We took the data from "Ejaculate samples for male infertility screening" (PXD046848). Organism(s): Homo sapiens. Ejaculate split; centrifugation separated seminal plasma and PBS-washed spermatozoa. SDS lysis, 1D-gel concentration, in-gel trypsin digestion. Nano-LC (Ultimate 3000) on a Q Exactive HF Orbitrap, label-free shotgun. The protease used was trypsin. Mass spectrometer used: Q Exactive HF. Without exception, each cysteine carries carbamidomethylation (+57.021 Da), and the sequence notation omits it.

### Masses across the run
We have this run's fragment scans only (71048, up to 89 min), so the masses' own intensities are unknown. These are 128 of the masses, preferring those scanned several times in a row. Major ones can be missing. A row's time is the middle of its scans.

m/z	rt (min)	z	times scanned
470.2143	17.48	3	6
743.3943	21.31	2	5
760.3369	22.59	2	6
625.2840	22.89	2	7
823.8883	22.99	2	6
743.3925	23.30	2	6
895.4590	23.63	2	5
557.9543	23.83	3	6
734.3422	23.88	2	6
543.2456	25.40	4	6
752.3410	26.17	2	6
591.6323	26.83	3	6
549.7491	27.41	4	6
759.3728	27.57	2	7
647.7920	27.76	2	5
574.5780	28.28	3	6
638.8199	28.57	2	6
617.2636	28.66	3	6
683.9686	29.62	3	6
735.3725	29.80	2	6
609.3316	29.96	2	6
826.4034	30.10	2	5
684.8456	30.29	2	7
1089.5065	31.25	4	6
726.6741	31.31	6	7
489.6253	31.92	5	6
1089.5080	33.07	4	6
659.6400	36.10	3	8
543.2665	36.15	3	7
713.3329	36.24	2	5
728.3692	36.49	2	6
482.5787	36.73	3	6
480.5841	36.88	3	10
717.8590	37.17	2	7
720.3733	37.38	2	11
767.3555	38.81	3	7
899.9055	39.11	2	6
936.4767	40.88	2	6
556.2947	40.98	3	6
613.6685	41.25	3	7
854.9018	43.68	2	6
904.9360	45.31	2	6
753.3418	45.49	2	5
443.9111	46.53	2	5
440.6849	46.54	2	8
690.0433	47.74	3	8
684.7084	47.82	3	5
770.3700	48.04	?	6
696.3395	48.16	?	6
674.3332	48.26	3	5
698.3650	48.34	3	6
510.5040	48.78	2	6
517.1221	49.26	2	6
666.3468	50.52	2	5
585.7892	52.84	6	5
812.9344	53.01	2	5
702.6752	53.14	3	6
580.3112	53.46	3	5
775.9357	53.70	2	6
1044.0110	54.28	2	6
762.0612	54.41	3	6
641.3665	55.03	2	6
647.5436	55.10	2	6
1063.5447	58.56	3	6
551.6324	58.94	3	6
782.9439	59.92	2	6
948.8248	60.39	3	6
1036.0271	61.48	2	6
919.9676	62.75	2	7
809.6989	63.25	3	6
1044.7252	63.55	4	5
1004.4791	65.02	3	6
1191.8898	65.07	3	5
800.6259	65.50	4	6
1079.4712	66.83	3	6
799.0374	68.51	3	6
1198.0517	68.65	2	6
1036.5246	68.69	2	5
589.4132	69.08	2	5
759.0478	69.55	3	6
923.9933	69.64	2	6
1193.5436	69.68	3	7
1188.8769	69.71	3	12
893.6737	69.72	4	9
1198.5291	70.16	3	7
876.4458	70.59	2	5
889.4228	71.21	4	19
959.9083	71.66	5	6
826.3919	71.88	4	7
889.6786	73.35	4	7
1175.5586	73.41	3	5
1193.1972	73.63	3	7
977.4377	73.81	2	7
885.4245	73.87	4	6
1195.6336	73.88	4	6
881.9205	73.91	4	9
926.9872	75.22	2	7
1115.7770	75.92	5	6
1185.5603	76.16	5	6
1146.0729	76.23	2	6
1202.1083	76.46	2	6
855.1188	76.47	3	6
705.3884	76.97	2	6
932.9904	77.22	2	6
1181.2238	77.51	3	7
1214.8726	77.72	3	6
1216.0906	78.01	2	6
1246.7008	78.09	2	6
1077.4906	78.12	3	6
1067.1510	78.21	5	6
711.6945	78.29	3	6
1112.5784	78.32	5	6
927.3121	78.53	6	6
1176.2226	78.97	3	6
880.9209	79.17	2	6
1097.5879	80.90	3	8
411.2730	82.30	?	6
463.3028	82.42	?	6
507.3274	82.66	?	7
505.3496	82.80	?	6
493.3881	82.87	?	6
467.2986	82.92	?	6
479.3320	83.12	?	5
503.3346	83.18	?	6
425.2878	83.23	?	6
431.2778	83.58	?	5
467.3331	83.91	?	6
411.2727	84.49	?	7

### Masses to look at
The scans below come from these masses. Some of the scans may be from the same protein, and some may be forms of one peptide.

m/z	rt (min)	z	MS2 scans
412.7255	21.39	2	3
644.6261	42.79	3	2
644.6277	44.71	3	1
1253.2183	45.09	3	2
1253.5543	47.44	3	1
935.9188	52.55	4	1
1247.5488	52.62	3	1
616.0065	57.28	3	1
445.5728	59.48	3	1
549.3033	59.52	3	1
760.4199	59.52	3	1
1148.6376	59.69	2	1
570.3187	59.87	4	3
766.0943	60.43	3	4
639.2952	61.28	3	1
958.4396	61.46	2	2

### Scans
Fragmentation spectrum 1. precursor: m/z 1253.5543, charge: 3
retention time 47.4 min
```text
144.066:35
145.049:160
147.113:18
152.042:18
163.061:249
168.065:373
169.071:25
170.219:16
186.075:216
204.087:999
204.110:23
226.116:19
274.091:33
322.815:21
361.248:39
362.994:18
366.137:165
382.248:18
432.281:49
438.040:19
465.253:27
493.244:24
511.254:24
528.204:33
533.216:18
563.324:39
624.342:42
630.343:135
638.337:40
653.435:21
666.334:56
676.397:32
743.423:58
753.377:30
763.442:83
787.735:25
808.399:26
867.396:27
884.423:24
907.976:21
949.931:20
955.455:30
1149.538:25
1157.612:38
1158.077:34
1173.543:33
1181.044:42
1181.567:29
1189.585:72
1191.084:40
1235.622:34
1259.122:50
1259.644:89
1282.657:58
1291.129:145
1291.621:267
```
Possible identities:
1) LAGTWHSMAM[Oxidation]ATNN[Glycan:HexNAc2Hex6]ISLMATLK selected as M+2 0.90
Source protein: Glycodelin (PAEP, P09466)
Explained peaks: {"ox HexNAc fragment": 144.066, "y1": 147.113, "ox HexNAc-2H2O": 168.065, "ox HexNAc-H2O": 186.075, "ox HexNAc": 204.087, "y3": 361.248, "ox HexHexNAc": 366.137, "y4": 432.281, "y5": 563.324, "y12-NH3++": 630.343, "b6": 666.334, "y6": 676.397, "b7": 753.377, "y7": 763.442, "b8": 884.423, "b9": 955.455, "Y0++": 1189.585, "y12-NH3": 1259.644, "Y1++": 1291.129, "Y1++ iso1": 1291.621}

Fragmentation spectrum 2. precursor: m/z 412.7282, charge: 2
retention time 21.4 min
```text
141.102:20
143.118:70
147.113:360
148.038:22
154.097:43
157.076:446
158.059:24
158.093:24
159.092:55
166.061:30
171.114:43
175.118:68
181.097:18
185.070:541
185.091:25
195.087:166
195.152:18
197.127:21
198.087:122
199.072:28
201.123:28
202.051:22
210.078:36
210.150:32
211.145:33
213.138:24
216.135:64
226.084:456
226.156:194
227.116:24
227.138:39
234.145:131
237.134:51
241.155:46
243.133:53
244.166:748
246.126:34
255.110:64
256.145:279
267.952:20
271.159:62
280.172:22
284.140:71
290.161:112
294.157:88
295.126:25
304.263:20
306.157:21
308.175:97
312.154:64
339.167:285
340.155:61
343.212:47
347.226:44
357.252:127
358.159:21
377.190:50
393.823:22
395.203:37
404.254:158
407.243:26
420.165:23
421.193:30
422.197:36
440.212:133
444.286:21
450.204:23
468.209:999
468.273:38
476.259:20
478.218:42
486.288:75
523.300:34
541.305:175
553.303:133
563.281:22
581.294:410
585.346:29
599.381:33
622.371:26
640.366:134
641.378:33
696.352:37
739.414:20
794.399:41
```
Possible identities:
1) QD[Dehydrated]LELPK 0.85
Source protein: Glycodelin (PAEP, P09466)
Explained peaks: {"y1": 147.113, "a2": 198.087, "int. LP": 211.145, "b2": 226.084, "y2-H2O": 226.156, "y2-NH3": 227.138, "int. LE": 243.133, "y2": 244.166, "b3": 339.167, "y3": 357.252, "a4": 440.212, "b4-H2O": 450.204, "b4": 468.209, "y4": 486.288, "a5": 553.303, "b5-H2O": 563.281, "b5": 581.294, "y5": 599.381}

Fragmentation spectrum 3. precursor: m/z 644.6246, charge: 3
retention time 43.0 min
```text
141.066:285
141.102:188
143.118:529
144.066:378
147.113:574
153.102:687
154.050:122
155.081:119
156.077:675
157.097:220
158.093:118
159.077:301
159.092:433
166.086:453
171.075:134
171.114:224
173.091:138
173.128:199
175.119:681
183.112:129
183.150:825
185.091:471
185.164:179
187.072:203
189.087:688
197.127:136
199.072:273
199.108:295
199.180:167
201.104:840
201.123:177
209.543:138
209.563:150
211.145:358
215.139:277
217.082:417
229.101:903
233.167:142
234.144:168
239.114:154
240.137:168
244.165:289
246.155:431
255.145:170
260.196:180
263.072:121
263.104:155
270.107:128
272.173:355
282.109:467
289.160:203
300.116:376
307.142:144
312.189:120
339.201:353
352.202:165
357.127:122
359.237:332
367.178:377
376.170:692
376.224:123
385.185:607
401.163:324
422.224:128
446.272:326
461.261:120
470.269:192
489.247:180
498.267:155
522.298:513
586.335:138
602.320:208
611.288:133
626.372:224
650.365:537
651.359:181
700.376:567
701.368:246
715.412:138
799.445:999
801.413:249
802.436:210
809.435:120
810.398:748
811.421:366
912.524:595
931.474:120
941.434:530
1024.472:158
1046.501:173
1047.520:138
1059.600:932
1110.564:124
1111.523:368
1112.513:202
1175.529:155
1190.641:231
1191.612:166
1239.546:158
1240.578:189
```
Possible identities:
1) DTTTPIQSM[Oxidation]MCQYLAR 0.98
Source protein: Glycodelin (PAEP, P09466)
Explained peaks: {"y1-NH3": 158.093, "y1": 175.119, "a2": 189.087, "b2-H2O": 199.072, "b2": 217.082, "y2": 246.155, "b3-H2O": 300.116, "y3": 359.237, "b4-H2O": 401.163, "y4": 522.298, "y5": 650.365, "y6": 810.398, "y7": 941.434, "y8-CH4SO": 1024.472}
Probably mixed in: PMFIVNTNVPR (2+, m/z 644.34): b2 229.101, y2 272.173, b3 376.170, y5 586.335, y6 700.376, y7 799.445, y8 912.524, y9 1059.600, y10 1190.641

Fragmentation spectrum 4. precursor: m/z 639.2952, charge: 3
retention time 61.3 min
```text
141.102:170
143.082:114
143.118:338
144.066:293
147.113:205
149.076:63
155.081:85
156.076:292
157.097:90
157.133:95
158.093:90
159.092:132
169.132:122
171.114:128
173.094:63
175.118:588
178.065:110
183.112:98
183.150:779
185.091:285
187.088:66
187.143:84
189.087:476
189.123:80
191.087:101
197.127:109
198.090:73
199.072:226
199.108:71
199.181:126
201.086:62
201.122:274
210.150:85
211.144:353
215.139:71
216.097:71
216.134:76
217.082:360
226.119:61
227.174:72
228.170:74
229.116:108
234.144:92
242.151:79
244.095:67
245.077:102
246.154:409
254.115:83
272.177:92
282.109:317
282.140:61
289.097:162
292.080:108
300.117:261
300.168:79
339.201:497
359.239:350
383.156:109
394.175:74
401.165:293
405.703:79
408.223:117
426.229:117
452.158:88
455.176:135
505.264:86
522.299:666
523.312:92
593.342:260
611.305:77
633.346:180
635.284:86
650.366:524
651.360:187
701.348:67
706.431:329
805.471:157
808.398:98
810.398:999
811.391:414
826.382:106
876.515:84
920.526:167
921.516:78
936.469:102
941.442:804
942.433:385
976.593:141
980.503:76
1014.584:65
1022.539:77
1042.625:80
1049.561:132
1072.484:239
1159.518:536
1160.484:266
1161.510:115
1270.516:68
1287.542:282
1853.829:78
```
Relative to scan 3, the neutral mass is about 15.99 Da lighter. The peaks in common include scan 3's b2, y1, y2, y3, y4, y5, y6 and y7.
Possible identities:
1) DTTTPIQSMMCQYLAR 0.99
Source protein: Glycodelin (PAEP, P09466)
Explained peaks: {"y1-NH3": 158.093, "int. TP-CO": 171.114, "y1": 175.118, "int. PI-CO": 183.150, "a2": 189.087, "int. QS-H2O": 198.090, "b2-H2O": 199.072, "int. TP": 199.108, "int. PI": 211.144, "int. QS": 216.097, "b2": 217.082, "int. IQ": 242.151, "y2": 246.154, "int. CQ": 289.097, "int. MC": 292.080, "b3-H2O": 300.117, "y3": 359.239, "b4-H2O": 401.165, "y6++": 405.703, "int. CQY": 452.158, "y4": 522.299, "b6-H2O": 611.305, "y5-NH3": 633.346, "y10-H2O++": 635.284, "y5": 650.366, "y6": 810.398, "b8-H2O": 826.382, "y7": 941.442, "y8": 1072.484, "y9": 1159.518, "y10-NH3": 1270.516, "y10": 1287.542}

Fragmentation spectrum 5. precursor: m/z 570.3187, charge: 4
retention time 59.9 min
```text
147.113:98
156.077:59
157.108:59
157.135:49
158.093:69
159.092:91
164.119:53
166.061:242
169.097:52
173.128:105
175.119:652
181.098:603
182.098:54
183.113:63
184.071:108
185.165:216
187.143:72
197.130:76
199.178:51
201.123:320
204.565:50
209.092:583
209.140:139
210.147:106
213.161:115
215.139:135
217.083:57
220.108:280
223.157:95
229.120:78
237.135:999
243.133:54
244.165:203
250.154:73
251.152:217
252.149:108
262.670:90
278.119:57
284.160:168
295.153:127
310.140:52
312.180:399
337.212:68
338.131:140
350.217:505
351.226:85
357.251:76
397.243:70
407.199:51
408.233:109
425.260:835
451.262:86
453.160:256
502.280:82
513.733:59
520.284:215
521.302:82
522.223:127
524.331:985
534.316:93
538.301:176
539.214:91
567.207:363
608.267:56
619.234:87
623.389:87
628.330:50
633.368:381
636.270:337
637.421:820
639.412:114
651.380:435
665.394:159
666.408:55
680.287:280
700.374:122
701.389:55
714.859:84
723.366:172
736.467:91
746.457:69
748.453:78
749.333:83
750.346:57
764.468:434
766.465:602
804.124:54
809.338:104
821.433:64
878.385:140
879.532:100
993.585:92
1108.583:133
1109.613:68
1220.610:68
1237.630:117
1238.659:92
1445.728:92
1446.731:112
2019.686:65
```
Possible identities:
1) VHITSLLPT[Dehydrated]PEDNLEIVLHR 0.40
2) VHITSLLPTPED[Dehydrated]NLEIVLHR 0.25
3) VHITSLLPTPE[Dehydrated]DNLEIVLHR 0.20
Source protein: Glycodelin (PAEP, P09466)
Explained peaks for the leading candidate: {"y1-H2O": 157.108, "y1-NH3": 158.093, "int. SL-CO": 173.128, "y1": 175.119, "int. PT[Dehydrated]": 181.098, "int. SL-H2O": 183.113, "int. IV-CO": 185.165, "int. IT-CO": 187.143, "int. IT-H2O": 197.130, "int. SL": 201.123, "a2": 209.140, "int. IV": 213.161, "int. IT": 215.139, "int. HI-CO": 223.157, "b2": 237.135, "int. LE": 243.133, "int. HI": 251.152, "y4++": 262.670, "y2-NH3": 295.153, "int. T[Dehydrated]PE": 310.140, "y2": 312.180, "b3": 350.217, "y3-NH3": 408.233, "y3": 425.260, "b4": 451.262, "b5-H2O": 520.284, "b10++": 521.302, "int. PT[Dehydrated]PED": 522.223, "y4": 524.331, "b5": 538.301, "a6": 623.389, "b6-H2O": 633.368, "y5": 637.421, "b6": 651.380, "b13++": 700.374, "b7-H2O": 746.457, "y6-H2O": 748.453, "b7": 764.468, "y6": 766.465, "b15++": 821.433, "y7": 879.532, "y8": 993.585, "y10-NH3": 1220.610, "y10": 1237.630}

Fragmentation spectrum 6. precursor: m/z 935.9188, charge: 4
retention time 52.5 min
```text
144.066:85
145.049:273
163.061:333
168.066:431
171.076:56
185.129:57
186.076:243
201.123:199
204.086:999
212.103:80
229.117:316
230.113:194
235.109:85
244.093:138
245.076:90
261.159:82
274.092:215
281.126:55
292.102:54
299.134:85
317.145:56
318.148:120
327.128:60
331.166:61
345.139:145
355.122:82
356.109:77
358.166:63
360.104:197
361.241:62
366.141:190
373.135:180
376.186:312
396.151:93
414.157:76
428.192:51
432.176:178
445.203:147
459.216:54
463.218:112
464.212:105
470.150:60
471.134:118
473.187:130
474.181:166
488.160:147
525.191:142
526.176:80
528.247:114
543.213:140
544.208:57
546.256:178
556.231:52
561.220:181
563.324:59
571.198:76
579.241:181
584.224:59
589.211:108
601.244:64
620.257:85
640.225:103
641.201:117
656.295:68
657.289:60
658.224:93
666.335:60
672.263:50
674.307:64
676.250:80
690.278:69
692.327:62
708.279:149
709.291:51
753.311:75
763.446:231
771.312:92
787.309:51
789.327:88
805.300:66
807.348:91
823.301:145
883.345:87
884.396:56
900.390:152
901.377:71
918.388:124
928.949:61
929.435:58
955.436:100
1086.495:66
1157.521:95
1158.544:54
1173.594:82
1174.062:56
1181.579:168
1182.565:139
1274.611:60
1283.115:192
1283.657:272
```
Possible identities:
1) LAGTWHSMAMATNNISLMATLK with an N-glycan of about 1378 Da, composition not settled 0.90
Source protein: Glycodelin (PAEP, P09466)
Explained peaks: {"ox HexNAc fragment": 144.066, "ox HexNAc-2H2O": 168.066, "b2": 185.129, "ox HexNAc-H2O": 186.076, "ox HexNAc": 204.086, "int. AGT-H2O": 212.103, "int. AGT": 230.113, "y3": 361.241, "ox HexHexNAc": 366.141, "y5": 563.324, "b6": 666.335, "y7": 763.446, "b8": 884.396, "b9": 955.436, "b10": 1086.495, "b11": 1157.521, "Y0++": 1181.579, "Y1++": 1283.115}

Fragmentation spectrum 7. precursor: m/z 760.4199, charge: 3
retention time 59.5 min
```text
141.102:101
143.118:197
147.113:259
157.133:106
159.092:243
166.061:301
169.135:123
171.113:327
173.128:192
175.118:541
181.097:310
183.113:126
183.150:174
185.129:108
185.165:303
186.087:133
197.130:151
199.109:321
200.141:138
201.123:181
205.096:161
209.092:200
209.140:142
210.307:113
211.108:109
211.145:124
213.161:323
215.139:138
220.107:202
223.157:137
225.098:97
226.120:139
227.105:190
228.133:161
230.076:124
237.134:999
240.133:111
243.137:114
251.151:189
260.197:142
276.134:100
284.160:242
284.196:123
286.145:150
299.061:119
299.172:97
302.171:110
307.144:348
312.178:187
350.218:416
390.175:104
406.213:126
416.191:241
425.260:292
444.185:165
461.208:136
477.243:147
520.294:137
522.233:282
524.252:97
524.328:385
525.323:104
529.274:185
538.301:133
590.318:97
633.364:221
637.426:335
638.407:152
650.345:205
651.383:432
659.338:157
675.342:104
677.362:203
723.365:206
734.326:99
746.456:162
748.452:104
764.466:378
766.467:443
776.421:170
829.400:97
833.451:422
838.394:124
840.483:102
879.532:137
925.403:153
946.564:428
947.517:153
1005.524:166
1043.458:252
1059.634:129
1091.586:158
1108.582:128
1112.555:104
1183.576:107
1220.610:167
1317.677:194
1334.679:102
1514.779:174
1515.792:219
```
Possible identities:
1) VHITSLLPTPEDN[Ammonia-loss]LEIVLHR 0.75
Source protein: Glycodelin (PAEP, P09466), if the peptide is right
Explained peaks: {"y1": 175.118, "a2": 209.140, "b2": 237.134, "int. ITS-H2O": 284.160, "int. ITS": 302.171, "y2": 312.178, "b3": 350.218, "y3": 425.260, "b5-H2O": 520.294, "y4": 524.328, "b5": 538.301, "b6-H2O": 633.364, "y5": 637.426, "y11-H2O++": 650.345, "b6": 651.383, "y11++": 659.338, "b7-H2O": 746.456, "y6-H2O": 748.452, "b7": 764.466, "y6": 766.467, "y7": 879.532, "b10": 1059.634, "y9": 1091.586, "y10": 1220.610, "y11": 1317.677, "y13": 1515.792}

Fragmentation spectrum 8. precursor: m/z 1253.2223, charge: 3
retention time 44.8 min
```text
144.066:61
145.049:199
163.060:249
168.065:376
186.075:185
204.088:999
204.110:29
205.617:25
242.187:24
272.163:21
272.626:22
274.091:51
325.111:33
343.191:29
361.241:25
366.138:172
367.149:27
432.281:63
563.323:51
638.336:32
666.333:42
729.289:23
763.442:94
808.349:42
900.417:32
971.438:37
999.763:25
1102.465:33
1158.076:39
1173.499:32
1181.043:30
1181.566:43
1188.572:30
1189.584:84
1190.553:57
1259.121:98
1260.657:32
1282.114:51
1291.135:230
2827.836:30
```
Possible identities:
1) LAGTWHSM[Oxidation]AMATNN[Glycan:HexNAc2Hex6]ISLMATLK selected as M+1 0.90
Source protein: Glycodelin (PAEP, P09466)
Explained peaks: {"ox HexNAc fragment": 144.066, "ox HexNAc-2H2O": 168.065, "ox HexNAc-H2O": 186.075, "ox HexNAc": 204.088, "y2-H2O": 242.187, "b4": 343.191, "y3": 361.241, "ox HexHexNAc": 366.138, "y4": 432.281, "y5": 563.323, "a6": 638.336, "b6": 666.333, "y7": 763.442, "b8": 900.417, "b9": 971.438, "b10": 1102.465, "b11": 1173.499, "Y0++": 1189.584, "Y1++": 1291.135}

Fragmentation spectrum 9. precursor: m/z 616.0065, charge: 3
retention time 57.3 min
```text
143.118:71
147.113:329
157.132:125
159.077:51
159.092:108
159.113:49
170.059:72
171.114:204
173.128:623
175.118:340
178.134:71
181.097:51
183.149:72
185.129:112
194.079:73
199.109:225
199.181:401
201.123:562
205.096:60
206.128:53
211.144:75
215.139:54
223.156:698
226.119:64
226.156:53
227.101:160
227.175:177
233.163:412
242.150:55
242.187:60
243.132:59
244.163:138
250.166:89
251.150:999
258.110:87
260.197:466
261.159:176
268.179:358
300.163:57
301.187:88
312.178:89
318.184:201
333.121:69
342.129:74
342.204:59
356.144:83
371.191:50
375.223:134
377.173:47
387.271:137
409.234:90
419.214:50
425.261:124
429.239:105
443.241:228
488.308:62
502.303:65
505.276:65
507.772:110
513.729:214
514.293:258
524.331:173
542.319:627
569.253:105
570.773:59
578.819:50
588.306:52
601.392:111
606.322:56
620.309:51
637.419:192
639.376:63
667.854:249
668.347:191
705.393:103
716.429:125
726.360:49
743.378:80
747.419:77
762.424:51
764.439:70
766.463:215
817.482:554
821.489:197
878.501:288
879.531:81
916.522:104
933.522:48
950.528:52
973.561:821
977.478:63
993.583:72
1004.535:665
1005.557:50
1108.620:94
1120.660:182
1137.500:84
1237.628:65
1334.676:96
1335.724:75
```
Possible identities:
1) SLLPTPEDNLEIVLHR 0.99
Source protein: Glycodelin (PAEP, P09466)
Explained peaks: {"a2": 173.128, "y1": 175.118, "b2": 201.123, "y2": 312.178, "y6-NH3++": 375.223, "y3": 425.261, "y4": 524.331, "y5": 637.419, "y11++": 667.854, "y6": 766.463, "y7": 879.531, "y8": 993.583, "y9": 1108.620}

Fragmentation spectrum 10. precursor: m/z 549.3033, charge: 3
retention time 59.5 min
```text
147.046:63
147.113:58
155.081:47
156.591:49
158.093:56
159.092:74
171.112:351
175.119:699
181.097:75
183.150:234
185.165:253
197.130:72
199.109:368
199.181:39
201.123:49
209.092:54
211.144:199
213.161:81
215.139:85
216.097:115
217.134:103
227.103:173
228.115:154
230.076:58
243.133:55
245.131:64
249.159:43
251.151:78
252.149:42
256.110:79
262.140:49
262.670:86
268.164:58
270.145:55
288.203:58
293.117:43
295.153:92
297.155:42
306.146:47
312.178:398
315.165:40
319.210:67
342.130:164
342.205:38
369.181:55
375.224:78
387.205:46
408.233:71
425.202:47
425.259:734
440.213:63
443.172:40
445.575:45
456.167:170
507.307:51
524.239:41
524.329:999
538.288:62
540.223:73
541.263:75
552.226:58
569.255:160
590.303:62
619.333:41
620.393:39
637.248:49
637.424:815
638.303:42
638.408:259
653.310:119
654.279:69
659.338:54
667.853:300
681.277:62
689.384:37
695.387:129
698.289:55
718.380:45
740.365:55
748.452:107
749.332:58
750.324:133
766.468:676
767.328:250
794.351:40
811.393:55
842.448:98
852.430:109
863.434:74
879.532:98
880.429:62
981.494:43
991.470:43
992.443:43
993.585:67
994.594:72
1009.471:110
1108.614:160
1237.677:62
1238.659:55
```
Relative to scan 9, the neutral mass is about 200.11 Da lighter. The peaks in common include scan 9's y3, y4, y5, y6, y7, y8, y9 and y11++.
Possible identities:
1) LPTPEDNLEIVLHR 0.99
Source protein: Glycodelin (PAEP, P09466)
Explained peaks: {"y2++": 156.591, "y1-NH3": 158.093, "int. PT-CO": 171.112, "y1": 175.119, "int. PT-H2O": 181.097, "a2": 183.150, "int. IV-CO": 185.165, "int. PT": 199.109, "int. PE-H2O": 209.092, "b2": 211.144, "int. IV": 213.161, "int. LE-CO": 215.139, "int. PE": 227.103, "int. DN": 230.076, "int. LE": 243.133, "int. LH": 251.151, "y4++": 262.670, "y2-NH3": 295.153, "y2": 312.178, "y5++": 319.210, "int. PED": 342.130, "int. EIV": 342.205, "y6-NH3++": 375.224, "y3-NH3": 408.233, "int. PTPE": 425.202, "y3": 425.259, "y11+++": 445.575, "y4-NH3": 507.307, "y4": 524.329, "b5": 538.288, "int. PEDNL": 569.255, "y10++": 619.333, "y5-NH3": 620.393, "y5": 637.424, "b6": 653.310, "y11-NH3++": 659.338, "y11++": 667.853, "y12++": 718.380, "y6-H2O": 748.452, "b7-H2O": 749.332, "b7-NH3": 750.324, "y6": 766.468, "y7": 879.532, "b8": 880.429, "a9": 981.494, "b9-H2O": 991.470, "b9-NH3": 992.443, "y8": 993.585, "y8 iso1": 994.594, "b9": 1009.471, "y9": 1108.614, "y10": 1237.677}

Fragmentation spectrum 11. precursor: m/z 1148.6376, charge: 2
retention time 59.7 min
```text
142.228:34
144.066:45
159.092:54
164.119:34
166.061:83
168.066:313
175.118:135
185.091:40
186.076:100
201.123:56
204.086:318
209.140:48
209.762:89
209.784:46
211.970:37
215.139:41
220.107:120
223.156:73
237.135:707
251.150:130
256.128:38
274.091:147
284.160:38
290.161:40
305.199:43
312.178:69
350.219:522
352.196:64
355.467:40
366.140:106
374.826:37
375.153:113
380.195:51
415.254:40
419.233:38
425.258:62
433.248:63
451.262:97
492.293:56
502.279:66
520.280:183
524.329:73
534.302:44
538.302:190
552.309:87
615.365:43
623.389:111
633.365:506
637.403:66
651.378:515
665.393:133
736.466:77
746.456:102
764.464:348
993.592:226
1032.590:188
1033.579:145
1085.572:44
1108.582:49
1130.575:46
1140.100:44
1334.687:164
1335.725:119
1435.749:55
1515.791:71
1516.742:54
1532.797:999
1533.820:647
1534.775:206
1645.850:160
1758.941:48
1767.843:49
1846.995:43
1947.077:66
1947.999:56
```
Compared with scan 9, this peptide measures about 450.26 Da heavier. Shared peaks include that scan's y1, y2, y3, y4 and y8. Shifted by that mass: scan 9's b2 to 651.378 (b6 here).
Possible identities:
1) VHITSLLPTPEDNLEIVLHR 0.99
Source protein: Glycodelin (PAEP, P09466)
Explained peaks: {"y1": 175.118, "int. SL": 201.123, "a2": 209.140, "int. IT": 215.139, "int. HI-CO": 223.156, "b2": 237.135, "int. HI": 251.150, "y2": 312.178, "b3": 350.219, "int. HIT": 352.196, "int. ITSL": 415.254, "y3": 425.258, "b4-H2O": 433.248, "b4": 451.262, "b5-H2O": 520.280, "y4": 524.329, "b5": 538.302, "a6": 623.389, "b6-H2O": 633.365, "y5": 637.403, "b6": 651.378, "a7": 736.466, "b7-H2O": 746.456, "b7": 764.464, "y8": 993.592, "y11": 1334.687, "y12": 1435.749, "y13-NH3": 1515.791, "y13": 1532.797, "y15": 1758.941, "y17": 1947.077}

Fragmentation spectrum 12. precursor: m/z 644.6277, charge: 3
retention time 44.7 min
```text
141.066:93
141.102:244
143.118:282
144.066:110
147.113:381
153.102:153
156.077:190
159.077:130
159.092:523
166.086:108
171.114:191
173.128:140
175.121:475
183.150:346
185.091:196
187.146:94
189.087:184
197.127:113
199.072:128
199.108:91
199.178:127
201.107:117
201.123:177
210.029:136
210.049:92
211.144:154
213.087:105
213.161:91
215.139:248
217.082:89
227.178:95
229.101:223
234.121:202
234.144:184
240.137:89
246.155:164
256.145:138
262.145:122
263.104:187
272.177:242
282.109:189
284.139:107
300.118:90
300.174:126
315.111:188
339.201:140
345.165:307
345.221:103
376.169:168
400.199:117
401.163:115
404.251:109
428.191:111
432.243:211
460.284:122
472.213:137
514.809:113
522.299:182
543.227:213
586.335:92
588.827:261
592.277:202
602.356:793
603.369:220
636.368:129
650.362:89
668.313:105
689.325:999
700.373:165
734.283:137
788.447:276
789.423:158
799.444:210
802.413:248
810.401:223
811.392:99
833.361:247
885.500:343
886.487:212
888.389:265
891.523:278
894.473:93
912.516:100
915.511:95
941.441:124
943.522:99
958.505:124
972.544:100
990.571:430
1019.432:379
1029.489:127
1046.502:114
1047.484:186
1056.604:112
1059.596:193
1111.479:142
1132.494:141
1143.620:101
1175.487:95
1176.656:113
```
Same precursor as scan 3, but 2 min later. Recurring here: that scan's b2, y1, y2, y4, y5, y6 and y7.
Possible identities:
1) DTTTPIQSM[Oxidation]MCQYLAR 0.80
2) DTTTPIQSMM[Oxidation]CQYLAR 0.10
Source protein: Glycodelin (PAEP, P09466)
Explained peaks for the leading candidate: {"y1": 175.121, "a2": 189.087, "b2-H2O": 199.072, "b2": 217.082, "y2": 246.155, "b3-H2O": 300.118, "b4-H2O": 401.163, "y4": 522.299, "y5": 650.362, "y6": 810.401, "y7": 941.441, "y9": 1175.487}

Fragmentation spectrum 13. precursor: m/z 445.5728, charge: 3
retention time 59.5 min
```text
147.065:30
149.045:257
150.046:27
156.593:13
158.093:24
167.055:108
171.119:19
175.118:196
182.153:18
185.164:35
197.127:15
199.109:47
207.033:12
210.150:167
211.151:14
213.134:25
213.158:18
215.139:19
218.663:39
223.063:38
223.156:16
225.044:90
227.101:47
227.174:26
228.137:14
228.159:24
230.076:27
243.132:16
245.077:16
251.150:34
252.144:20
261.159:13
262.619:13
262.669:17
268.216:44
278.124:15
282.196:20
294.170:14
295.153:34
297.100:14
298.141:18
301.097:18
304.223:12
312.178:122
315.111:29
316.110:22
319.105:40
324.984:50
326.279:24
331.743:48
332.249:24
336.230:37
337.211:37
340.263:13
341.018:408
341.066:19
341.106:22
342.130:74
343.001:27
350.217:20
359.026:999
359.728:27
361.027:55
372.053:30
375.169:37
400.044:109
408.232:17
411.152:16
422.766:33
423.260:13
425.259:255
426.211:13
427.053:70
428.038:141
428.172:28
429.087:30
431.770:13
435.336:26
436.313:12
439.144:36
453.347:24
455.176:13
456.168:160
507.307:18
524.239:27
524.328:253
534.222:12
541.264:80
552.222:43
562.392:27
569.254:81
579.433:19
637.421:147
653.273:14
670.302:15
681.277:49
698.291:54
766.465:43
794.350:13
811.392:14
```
Compared with scan 10, this peptide measures about 311.19 Da lighter. Shared peaks include that scan's y1, y2, y2++, y3, y4, y4++, y5 and y6. Moved by the same mass: scan 10's b5 to 227.101 (b2 here), b9 to 698.291 (b6 here).
Possible identities:
1) PEDNLEIVLHR 0.99
Source protein: Glycodelin (PAEP, P09466)
Explained peaks: {"y2++": 156.593, "y1-NH3": 158.093, "y1": 175.118, "a2": 199.109, "y3++": 213.134, "b2": 227.101, "y4++": 262.669, "y2-NH3": 295.153, "y2": 312.178, "b3": 342.130, "int. VLH": 350.217, "y3-NH3": 408.232, "y3": 425.259, "b4-NH3": 439.144, "b4": 456.168, "y4-NH3": 507.307, "y4": 524.328, "a5": 541.264, "b5-NH3": 552.222, "b5": 569.254, "y5": 637.421, "a6": 670.302, "b6-NH3": 681.277, "b6": 698.291, "y6": 766.465, "b7-NH3": 794.350, "b7": 811.392}

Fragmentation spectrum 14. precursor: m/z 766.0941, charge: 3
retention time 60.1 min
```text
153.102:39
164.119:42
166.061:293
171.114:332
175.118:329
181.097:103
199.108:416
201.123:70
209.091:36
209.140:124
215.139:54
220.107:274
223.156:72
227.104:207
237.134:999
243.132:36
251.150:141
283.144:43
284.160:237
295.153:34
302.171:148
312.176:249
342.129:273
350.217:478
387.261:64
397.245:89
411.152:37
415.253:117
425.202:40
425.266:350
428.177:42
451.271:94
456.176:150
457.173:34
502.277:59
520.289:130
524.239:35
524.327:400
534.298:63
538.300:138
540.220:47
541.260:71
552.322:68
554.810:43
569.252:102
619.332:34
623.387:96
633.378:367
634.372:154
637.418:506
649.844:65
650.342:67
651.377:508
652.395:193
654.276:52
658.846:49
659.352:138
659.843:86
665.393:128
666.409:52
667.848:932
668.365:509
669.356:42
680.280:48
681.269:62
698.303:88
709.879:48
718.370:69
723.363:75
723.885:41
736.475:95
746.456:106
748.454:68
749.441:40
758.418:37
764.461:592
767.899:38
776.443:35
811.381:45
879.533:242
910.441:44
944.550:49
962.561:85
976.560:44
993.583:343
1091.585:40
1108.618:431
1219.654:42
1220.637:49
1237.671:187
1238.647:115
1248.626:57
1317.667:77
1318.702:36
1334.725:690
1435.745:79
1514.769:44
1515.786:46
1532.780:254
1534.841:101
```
Same neutral mass as scan 11, at another charge and at about the same time. Shared peaks include that scan's y1, y2, y3, y4, y5, y8, y12 and y13.
Possible identities:
1) VHITSLLPTPEDNLEIVLHR 0.99
Source protein: Glycodelin (PAEP, P09466)
Explained peaks: {"int. PT-CO": 171.114, "y1": 175.118, "int. PT-H2O": 181.097, "int. PT": 199.108, "int. SL": 201.123, "a2": 209.140, "int. IT": 215.139, "int. HI-CO": 223.156, "b2": 237.134, "int. LE": 243.132, "int. HI": 251.150, "int. ITS-H2O": 284.160, "y2-NH3": 295.153, "int. ITS": 302.171, "y2": 312.176, "int. PED": 342.129, "b3": 350.217, "int. ITSL": 415.253, "int. PTPE": 425.202, "y3": 425.266, "b4": 451.271, "b5-H2O": 520.289, "y4": 524.327, "b5": 538.300, "y9++": 554.810, "int. PEDNL": 569.252, "y10++": 619.332, "a6": 623.387, "b6-H2O": 633.378, "y5": 637.418, "b6": 651.377, "y11-H2O++": 658.846, "y11-NH3++": 659.352, "y11++": 667.848, "y12-NH3++": 709.879, "y12++": 718.370, "b7-H2O": 746.456, "y6-H2O": 748.454, "y6-NH3": 749.441, "b7": 764.461, "y7": 879.533, "b9-H2O": 944.550, "b9": 962.561, "y8-NH3": 976.560, "y8": 993.583, "y9-NH3": 1091.585, "y9": 1108.618, "y10-H2O": 1219.654, "y10-NH3": 1220.637, "y10": 1237.671, "y11-NH3": 1317.667, "y11": 1334.725, "y12": 1435.745, "y13-H2O": 1514.769, "y13-NH3": 1515.786, "y13": 1532.780}

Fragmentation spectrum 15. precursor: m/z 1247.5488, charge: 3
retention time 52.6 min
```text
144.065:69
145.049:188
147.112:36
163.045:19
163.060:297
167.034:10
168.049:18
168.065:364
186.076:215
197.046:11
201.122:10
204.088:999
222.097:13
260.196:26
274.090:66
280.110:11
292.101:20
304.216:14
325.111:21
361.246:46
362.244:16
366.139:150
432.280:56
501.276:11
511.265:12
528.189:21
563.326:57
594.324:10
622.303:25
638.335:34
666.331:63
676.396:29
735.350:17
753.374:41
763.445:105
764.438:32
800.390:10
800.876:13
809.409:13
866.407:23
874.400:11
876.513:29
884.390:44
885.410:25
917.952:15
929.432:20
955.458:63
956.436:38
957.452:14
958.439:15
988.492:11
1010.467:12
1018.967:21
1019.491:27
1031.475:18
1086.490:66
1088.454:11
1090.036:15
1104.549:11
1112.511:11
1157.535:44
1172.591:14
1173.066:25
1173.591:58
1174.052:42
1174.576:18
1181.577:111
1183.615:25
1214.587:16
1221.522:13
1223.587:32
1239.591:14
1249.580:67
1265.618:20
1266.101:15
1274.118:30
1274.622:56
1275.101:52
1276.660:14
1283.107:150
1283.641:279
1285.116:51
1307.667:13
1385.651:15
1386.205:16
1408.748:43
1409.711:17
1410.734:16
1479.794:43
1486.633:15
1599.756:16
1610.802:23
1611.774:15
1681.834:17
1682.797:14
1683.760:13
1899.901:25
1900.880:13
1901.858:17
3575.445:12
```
Possible identities:
1) LAGTWHSMAMATNNISLMATLK with an N-glycan of about 1378 Da, composition not settled 0.90
Source protein: Glycodelin (PAEP, P09466)
Explained peaks: {"ox HexNAc fragment": 144.065, "y1": 147.112, "ox HexNAc-2H2O": 168.065, "ox HexNAc-H2O": 186.076, "int. IS": 201.122, "ox HexNAc": 204.088, "y2": 260.196, "y3": 361.246, "ox HexHexNAc": 366.139, "y4": 432.280, "b5-H2O": 511.265, "ox Hex2HexNAc": 528.189, "y5": 563.326, "y11-H2O++": 594.324, "b6": 666.331, "y6": 676.396, "b7-H2O": 735.350, "b7": 753.374, "y7": 763.445, "b15++": 800.390, "b8-H2O": 866.407, "y8": 876.513, "b9": 955.458, "b18-NH3++": 957.452, "Y4+++": 1031.475, "b10": 1086.490, "b11": 1157.535, "Y0++": 1181.577, "Y1++": 1283.107, "b14": 1486.633, "b15": 1599.756}

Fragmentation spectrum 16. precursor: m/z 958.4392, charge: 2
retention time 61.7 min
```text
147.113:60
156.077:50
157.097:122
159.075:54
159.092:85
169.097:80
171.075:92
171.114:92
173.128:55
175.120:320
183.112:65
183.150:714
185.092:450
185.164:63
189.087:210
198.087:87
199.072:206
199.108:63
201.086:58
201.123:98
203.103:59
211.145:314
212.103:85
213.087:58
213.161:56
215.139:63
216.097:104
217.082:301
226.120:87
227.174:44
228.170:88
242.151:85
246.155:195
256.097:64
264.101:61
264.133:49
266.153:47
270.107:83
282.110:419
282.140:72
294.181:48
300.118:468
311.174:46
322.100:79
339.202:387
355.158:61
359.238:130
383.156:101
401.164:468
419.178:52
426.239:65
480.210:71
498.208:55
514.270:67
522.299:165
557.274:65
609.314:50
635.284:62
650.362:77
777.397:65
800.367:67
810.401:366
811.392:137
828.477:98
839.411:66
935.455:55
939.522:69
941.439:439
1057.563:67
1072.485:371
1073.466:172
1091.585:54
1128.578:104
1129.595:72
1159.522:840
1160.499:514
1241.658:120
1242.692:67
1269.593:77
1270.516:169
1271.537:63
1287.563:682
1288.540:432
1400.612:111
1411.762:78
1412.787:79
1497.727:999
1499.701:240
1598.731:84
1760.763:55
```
Same neutral mass as scan 4, in a different charge state and at about the same time. Shared peaks include scan 4's y3, y4, y5, y6, y7, y8, y9 and y10.
Possible identities:
1) DTTTPIQSMMCQYLAR 0.99
Source protein: Glycodelin (PAEP, P09466)
Explained peaks: {"int. TP-CO": 171.114, "y1": 175.120, "int. PI-CO": 183.150, "int. TT-H2O": 185.092, "a2": 189.087, "int. QS-H2O": 198.087, "b2-H2O": 199.072, "int. TP": 199.108, "int. TT": 203.103, "int. PI": 211.145, "int. QS": 216.097, "b2": 217.082, "int. IQ": 242.151, "y2": 246.155, "b3-H2O": 300.118, "int. PIQ": 339.202, "y3": 359.238, "b4-H2O": 401.164, "b4": 419.178, "int. PIQS": 426.239, "y4": 522.299, "int. PIQSM": 557.274, "y10-H2O++": 635.284, "y5": 650.362, "y6": 810.401, "y7": 941.439, "y8": 1072.485, "y9": 1159.522, "y10-NH3": 1270.516, "y10": 1287.563, "y12": 1497.727, "y13": 1598.731}

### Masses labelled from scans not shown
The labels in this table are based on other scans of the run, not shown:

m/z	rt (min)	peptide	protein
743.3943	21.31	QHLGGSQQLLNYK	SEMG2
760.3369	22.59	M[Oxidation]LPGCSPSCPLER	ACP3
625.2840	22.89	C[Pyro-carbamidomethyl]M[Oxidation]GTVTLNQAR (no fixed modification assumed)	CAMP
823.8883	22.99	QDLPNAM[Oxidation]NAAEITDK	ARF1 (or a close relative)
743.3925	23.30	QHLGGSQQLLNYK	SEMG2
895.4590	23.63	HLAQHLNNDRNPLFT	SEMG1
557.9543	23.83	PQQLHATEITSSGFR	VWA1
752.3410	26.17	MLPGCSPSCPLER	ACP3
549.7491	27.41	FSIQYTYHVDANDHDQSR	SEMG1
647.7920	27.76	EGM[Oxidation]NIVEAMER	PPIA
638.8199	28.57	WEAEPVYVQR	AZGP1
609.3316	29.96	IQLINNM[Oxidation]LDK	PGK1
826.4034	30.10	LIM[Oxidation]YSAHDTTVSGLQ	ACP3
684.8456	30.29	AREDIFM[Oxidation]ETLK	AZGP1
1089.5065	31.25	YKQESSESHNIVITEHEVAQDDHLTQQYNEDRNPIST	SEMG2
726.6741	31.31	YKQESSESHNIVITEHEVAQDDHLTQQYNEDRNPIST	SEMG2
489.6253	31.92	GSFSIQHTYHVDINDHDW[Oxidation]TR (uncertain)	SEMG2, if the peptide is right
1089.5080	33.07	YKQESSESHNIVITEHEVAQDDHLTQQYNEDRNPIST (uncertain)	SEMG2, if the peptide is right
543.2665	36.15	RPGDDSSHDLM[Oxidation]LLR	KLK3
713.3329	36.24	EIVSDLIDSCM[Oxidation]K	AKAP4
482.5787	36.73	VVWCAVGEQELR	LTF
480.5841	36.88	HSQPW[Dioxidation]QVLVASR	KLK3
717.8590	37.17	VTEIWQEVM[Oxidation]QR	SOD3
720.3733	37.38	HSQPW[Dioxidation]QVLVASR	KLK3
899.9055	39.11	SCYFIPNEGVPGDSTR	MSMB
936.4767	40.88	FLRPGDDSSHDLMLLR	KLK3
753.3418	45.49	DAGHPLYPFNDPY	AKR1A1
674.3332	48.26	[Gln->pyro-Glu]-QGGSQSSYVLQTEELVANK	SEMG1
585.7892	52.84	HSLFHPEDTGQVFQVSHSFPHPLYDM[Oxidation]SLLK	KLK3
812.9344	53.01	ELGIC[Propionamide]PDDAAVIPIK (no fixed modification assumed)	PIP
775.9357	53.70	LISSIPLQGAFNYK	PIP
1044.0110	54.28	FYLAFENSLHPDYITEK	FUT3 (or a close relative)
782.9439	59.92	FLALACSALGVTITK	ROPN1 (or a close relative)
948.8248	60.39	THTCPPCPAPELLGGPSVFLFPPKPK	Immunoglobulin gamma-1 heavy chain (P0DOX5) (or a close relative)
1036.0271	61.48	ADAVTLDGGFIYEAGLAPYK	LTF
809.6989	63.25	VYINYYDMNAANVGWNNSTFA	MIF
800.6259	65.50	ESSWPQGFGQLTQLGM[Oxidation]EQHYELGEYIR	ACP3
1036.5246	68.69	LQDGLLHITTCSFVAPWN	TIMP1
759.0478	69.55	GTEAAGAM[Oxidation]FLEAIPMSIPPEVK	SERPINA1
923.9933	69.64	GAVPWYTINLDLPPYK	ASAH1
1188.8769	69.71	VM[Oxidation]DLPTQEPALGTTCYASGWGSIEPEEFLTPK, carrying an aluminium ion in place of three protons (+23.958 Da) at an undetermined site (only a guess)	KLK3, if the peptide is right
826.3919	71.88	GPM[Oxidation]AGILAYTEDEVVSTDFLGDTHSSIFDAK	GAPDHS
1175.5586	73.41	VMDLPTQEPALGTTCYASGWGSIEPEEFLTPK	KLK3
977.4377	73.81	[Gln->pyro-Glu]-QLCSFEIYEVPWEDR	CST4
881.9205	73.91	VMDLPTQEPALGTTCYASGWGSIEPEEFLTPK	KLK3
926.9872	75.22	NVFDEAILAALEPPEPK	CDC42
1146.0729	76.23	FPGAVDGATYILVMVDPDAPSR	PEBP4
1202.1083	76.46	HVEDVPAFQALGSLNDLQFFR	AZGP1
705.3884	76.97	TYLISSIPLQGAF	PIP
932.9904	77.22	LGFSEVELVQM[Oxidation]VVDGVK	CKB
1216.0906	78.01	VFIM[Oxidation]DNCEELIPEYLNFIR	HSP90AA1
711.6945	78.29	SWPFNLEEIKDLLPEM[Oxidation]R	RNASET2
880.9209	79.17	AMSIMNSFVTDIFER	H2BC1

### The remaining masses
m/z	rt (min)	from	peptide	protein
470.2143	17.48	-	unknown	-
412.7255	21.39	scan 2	QD[Dehydrated]LELPK	PAEP
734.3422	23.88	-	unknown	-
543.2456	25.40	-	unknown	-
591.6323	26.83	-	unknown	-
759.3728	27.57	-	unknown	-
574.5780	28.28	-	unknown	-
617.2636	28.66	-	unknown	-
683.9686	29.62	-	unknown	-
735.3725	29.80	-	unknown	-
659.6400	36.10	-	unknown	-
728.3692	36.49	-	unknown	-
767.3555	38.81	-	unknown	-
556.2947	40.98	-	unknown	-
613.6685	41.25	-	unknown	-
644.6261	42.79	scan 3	DTTTPIQSM[Oxidation]MCQYLAR	PAEP
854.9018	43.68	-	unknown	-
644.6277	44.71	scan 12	DTTTPIQSM[Oxidation]MCQYLAR (site uncertain)	PAEP
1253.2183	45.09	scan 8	LAGTWHSM[Oxidation]AMATNN[Glycan:HexNAc2Hex6]ISLMATLK selected as M+1	PAEP
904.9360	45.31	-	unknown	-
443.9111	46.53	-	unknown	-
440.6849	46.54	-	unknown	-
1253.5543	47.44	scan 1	LAGTWHSMAM[Oxidation]ATNN[Glycan:HexNAc2Hex6]ISLMATLK selected as M+2	PAEP
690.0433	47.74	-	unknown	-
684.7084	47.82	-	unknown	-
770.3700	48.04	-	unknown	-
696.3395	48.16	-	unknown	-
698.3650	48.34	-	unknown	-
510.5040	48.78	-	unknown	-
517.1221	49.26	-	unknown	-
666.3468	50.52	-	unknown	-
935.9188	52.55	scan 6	LAGTWHSMAMATNNISLMATLK with an N-glycan of about 1378 Da, composition not settled	PAEP
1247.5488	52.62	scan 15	LAGTWHSMAMATNNISLMATLK, glycosylated (about 1378 Da of glycan, composition uncertain)	PAEP
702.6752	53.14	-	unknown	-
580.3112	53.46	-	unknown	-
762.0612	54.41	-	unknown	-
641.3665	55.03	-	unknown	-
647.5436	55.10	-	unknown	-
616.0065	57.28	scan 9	SLLPTPEDNLEIVLHR	PAEP
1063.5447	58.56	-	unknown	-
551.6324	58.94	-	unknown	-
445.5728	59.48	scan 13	PEDNLEIVLHR	PAEP
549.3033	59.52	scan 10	LPTPEDNLEIVLHR	PAEP
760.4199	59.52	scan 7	VHITSLLPTPEDN[Ammonia-loss]LEIVLHR (uncertain)	PAEP, if the peptide is right
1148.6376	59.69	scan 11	VHITSLLPTPEDNLEIVLHR	PAEP
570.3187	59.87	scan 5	VHITSLLPT[Dehydrated]PEDNLEIVLHR (site uncertain)	PAEP
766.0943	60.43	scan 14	VHITSLLPTPEDNLEIVLHR	PAEP
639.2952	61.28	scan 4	DTTTPIQSMMCQYLAR	PAEP
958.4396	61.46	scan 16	DTTTPIQSMMCQYLAR	PAEP
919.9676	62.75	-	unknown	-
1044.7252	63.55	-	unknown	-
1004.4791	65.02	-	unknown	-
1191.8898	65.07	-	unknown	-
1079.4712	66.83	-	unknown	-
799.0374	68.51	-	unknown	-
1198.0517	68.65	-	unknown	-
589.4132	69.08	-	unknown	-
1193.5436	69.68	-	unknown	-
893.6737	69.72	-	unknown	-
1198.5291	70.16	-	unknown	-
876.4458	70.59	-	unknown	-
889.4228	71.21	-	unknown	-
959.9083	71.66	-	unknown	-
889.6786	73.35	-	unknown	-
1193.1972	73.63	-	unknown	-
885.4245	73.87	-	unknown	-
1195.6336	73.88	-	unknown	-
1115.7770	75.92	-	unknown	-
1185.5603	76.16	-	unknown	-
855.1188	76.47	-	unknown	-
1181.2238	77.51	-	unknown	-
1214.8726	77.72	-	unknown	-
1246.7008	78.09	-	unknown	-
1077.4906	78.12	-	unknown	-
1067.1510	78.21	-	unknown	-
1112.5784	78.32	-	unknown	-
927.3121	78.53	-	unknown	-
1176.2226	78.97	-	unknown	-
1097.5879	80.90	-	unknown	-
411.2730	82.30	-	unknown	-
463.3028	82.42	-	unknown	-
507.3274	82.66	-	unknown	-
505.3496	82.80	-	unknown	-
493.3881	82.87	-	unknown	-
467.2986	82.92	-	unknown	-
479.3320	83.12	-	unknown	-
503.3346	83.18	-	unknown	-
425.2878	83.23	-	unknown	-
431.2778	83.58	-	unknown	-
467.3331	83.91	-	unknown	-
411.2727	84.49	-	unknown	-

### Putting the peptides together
- Scans 1, 2, 3, 4, 5, 6, 8, 9, 10, 11, 12, 13, 14, 15 and 16: 7 peptides of Glycodelin (PAEP, P09466). These scans cover residues 26-54, 59-78 and 127-142 of its 180 residues. Scan 7 may belong here too.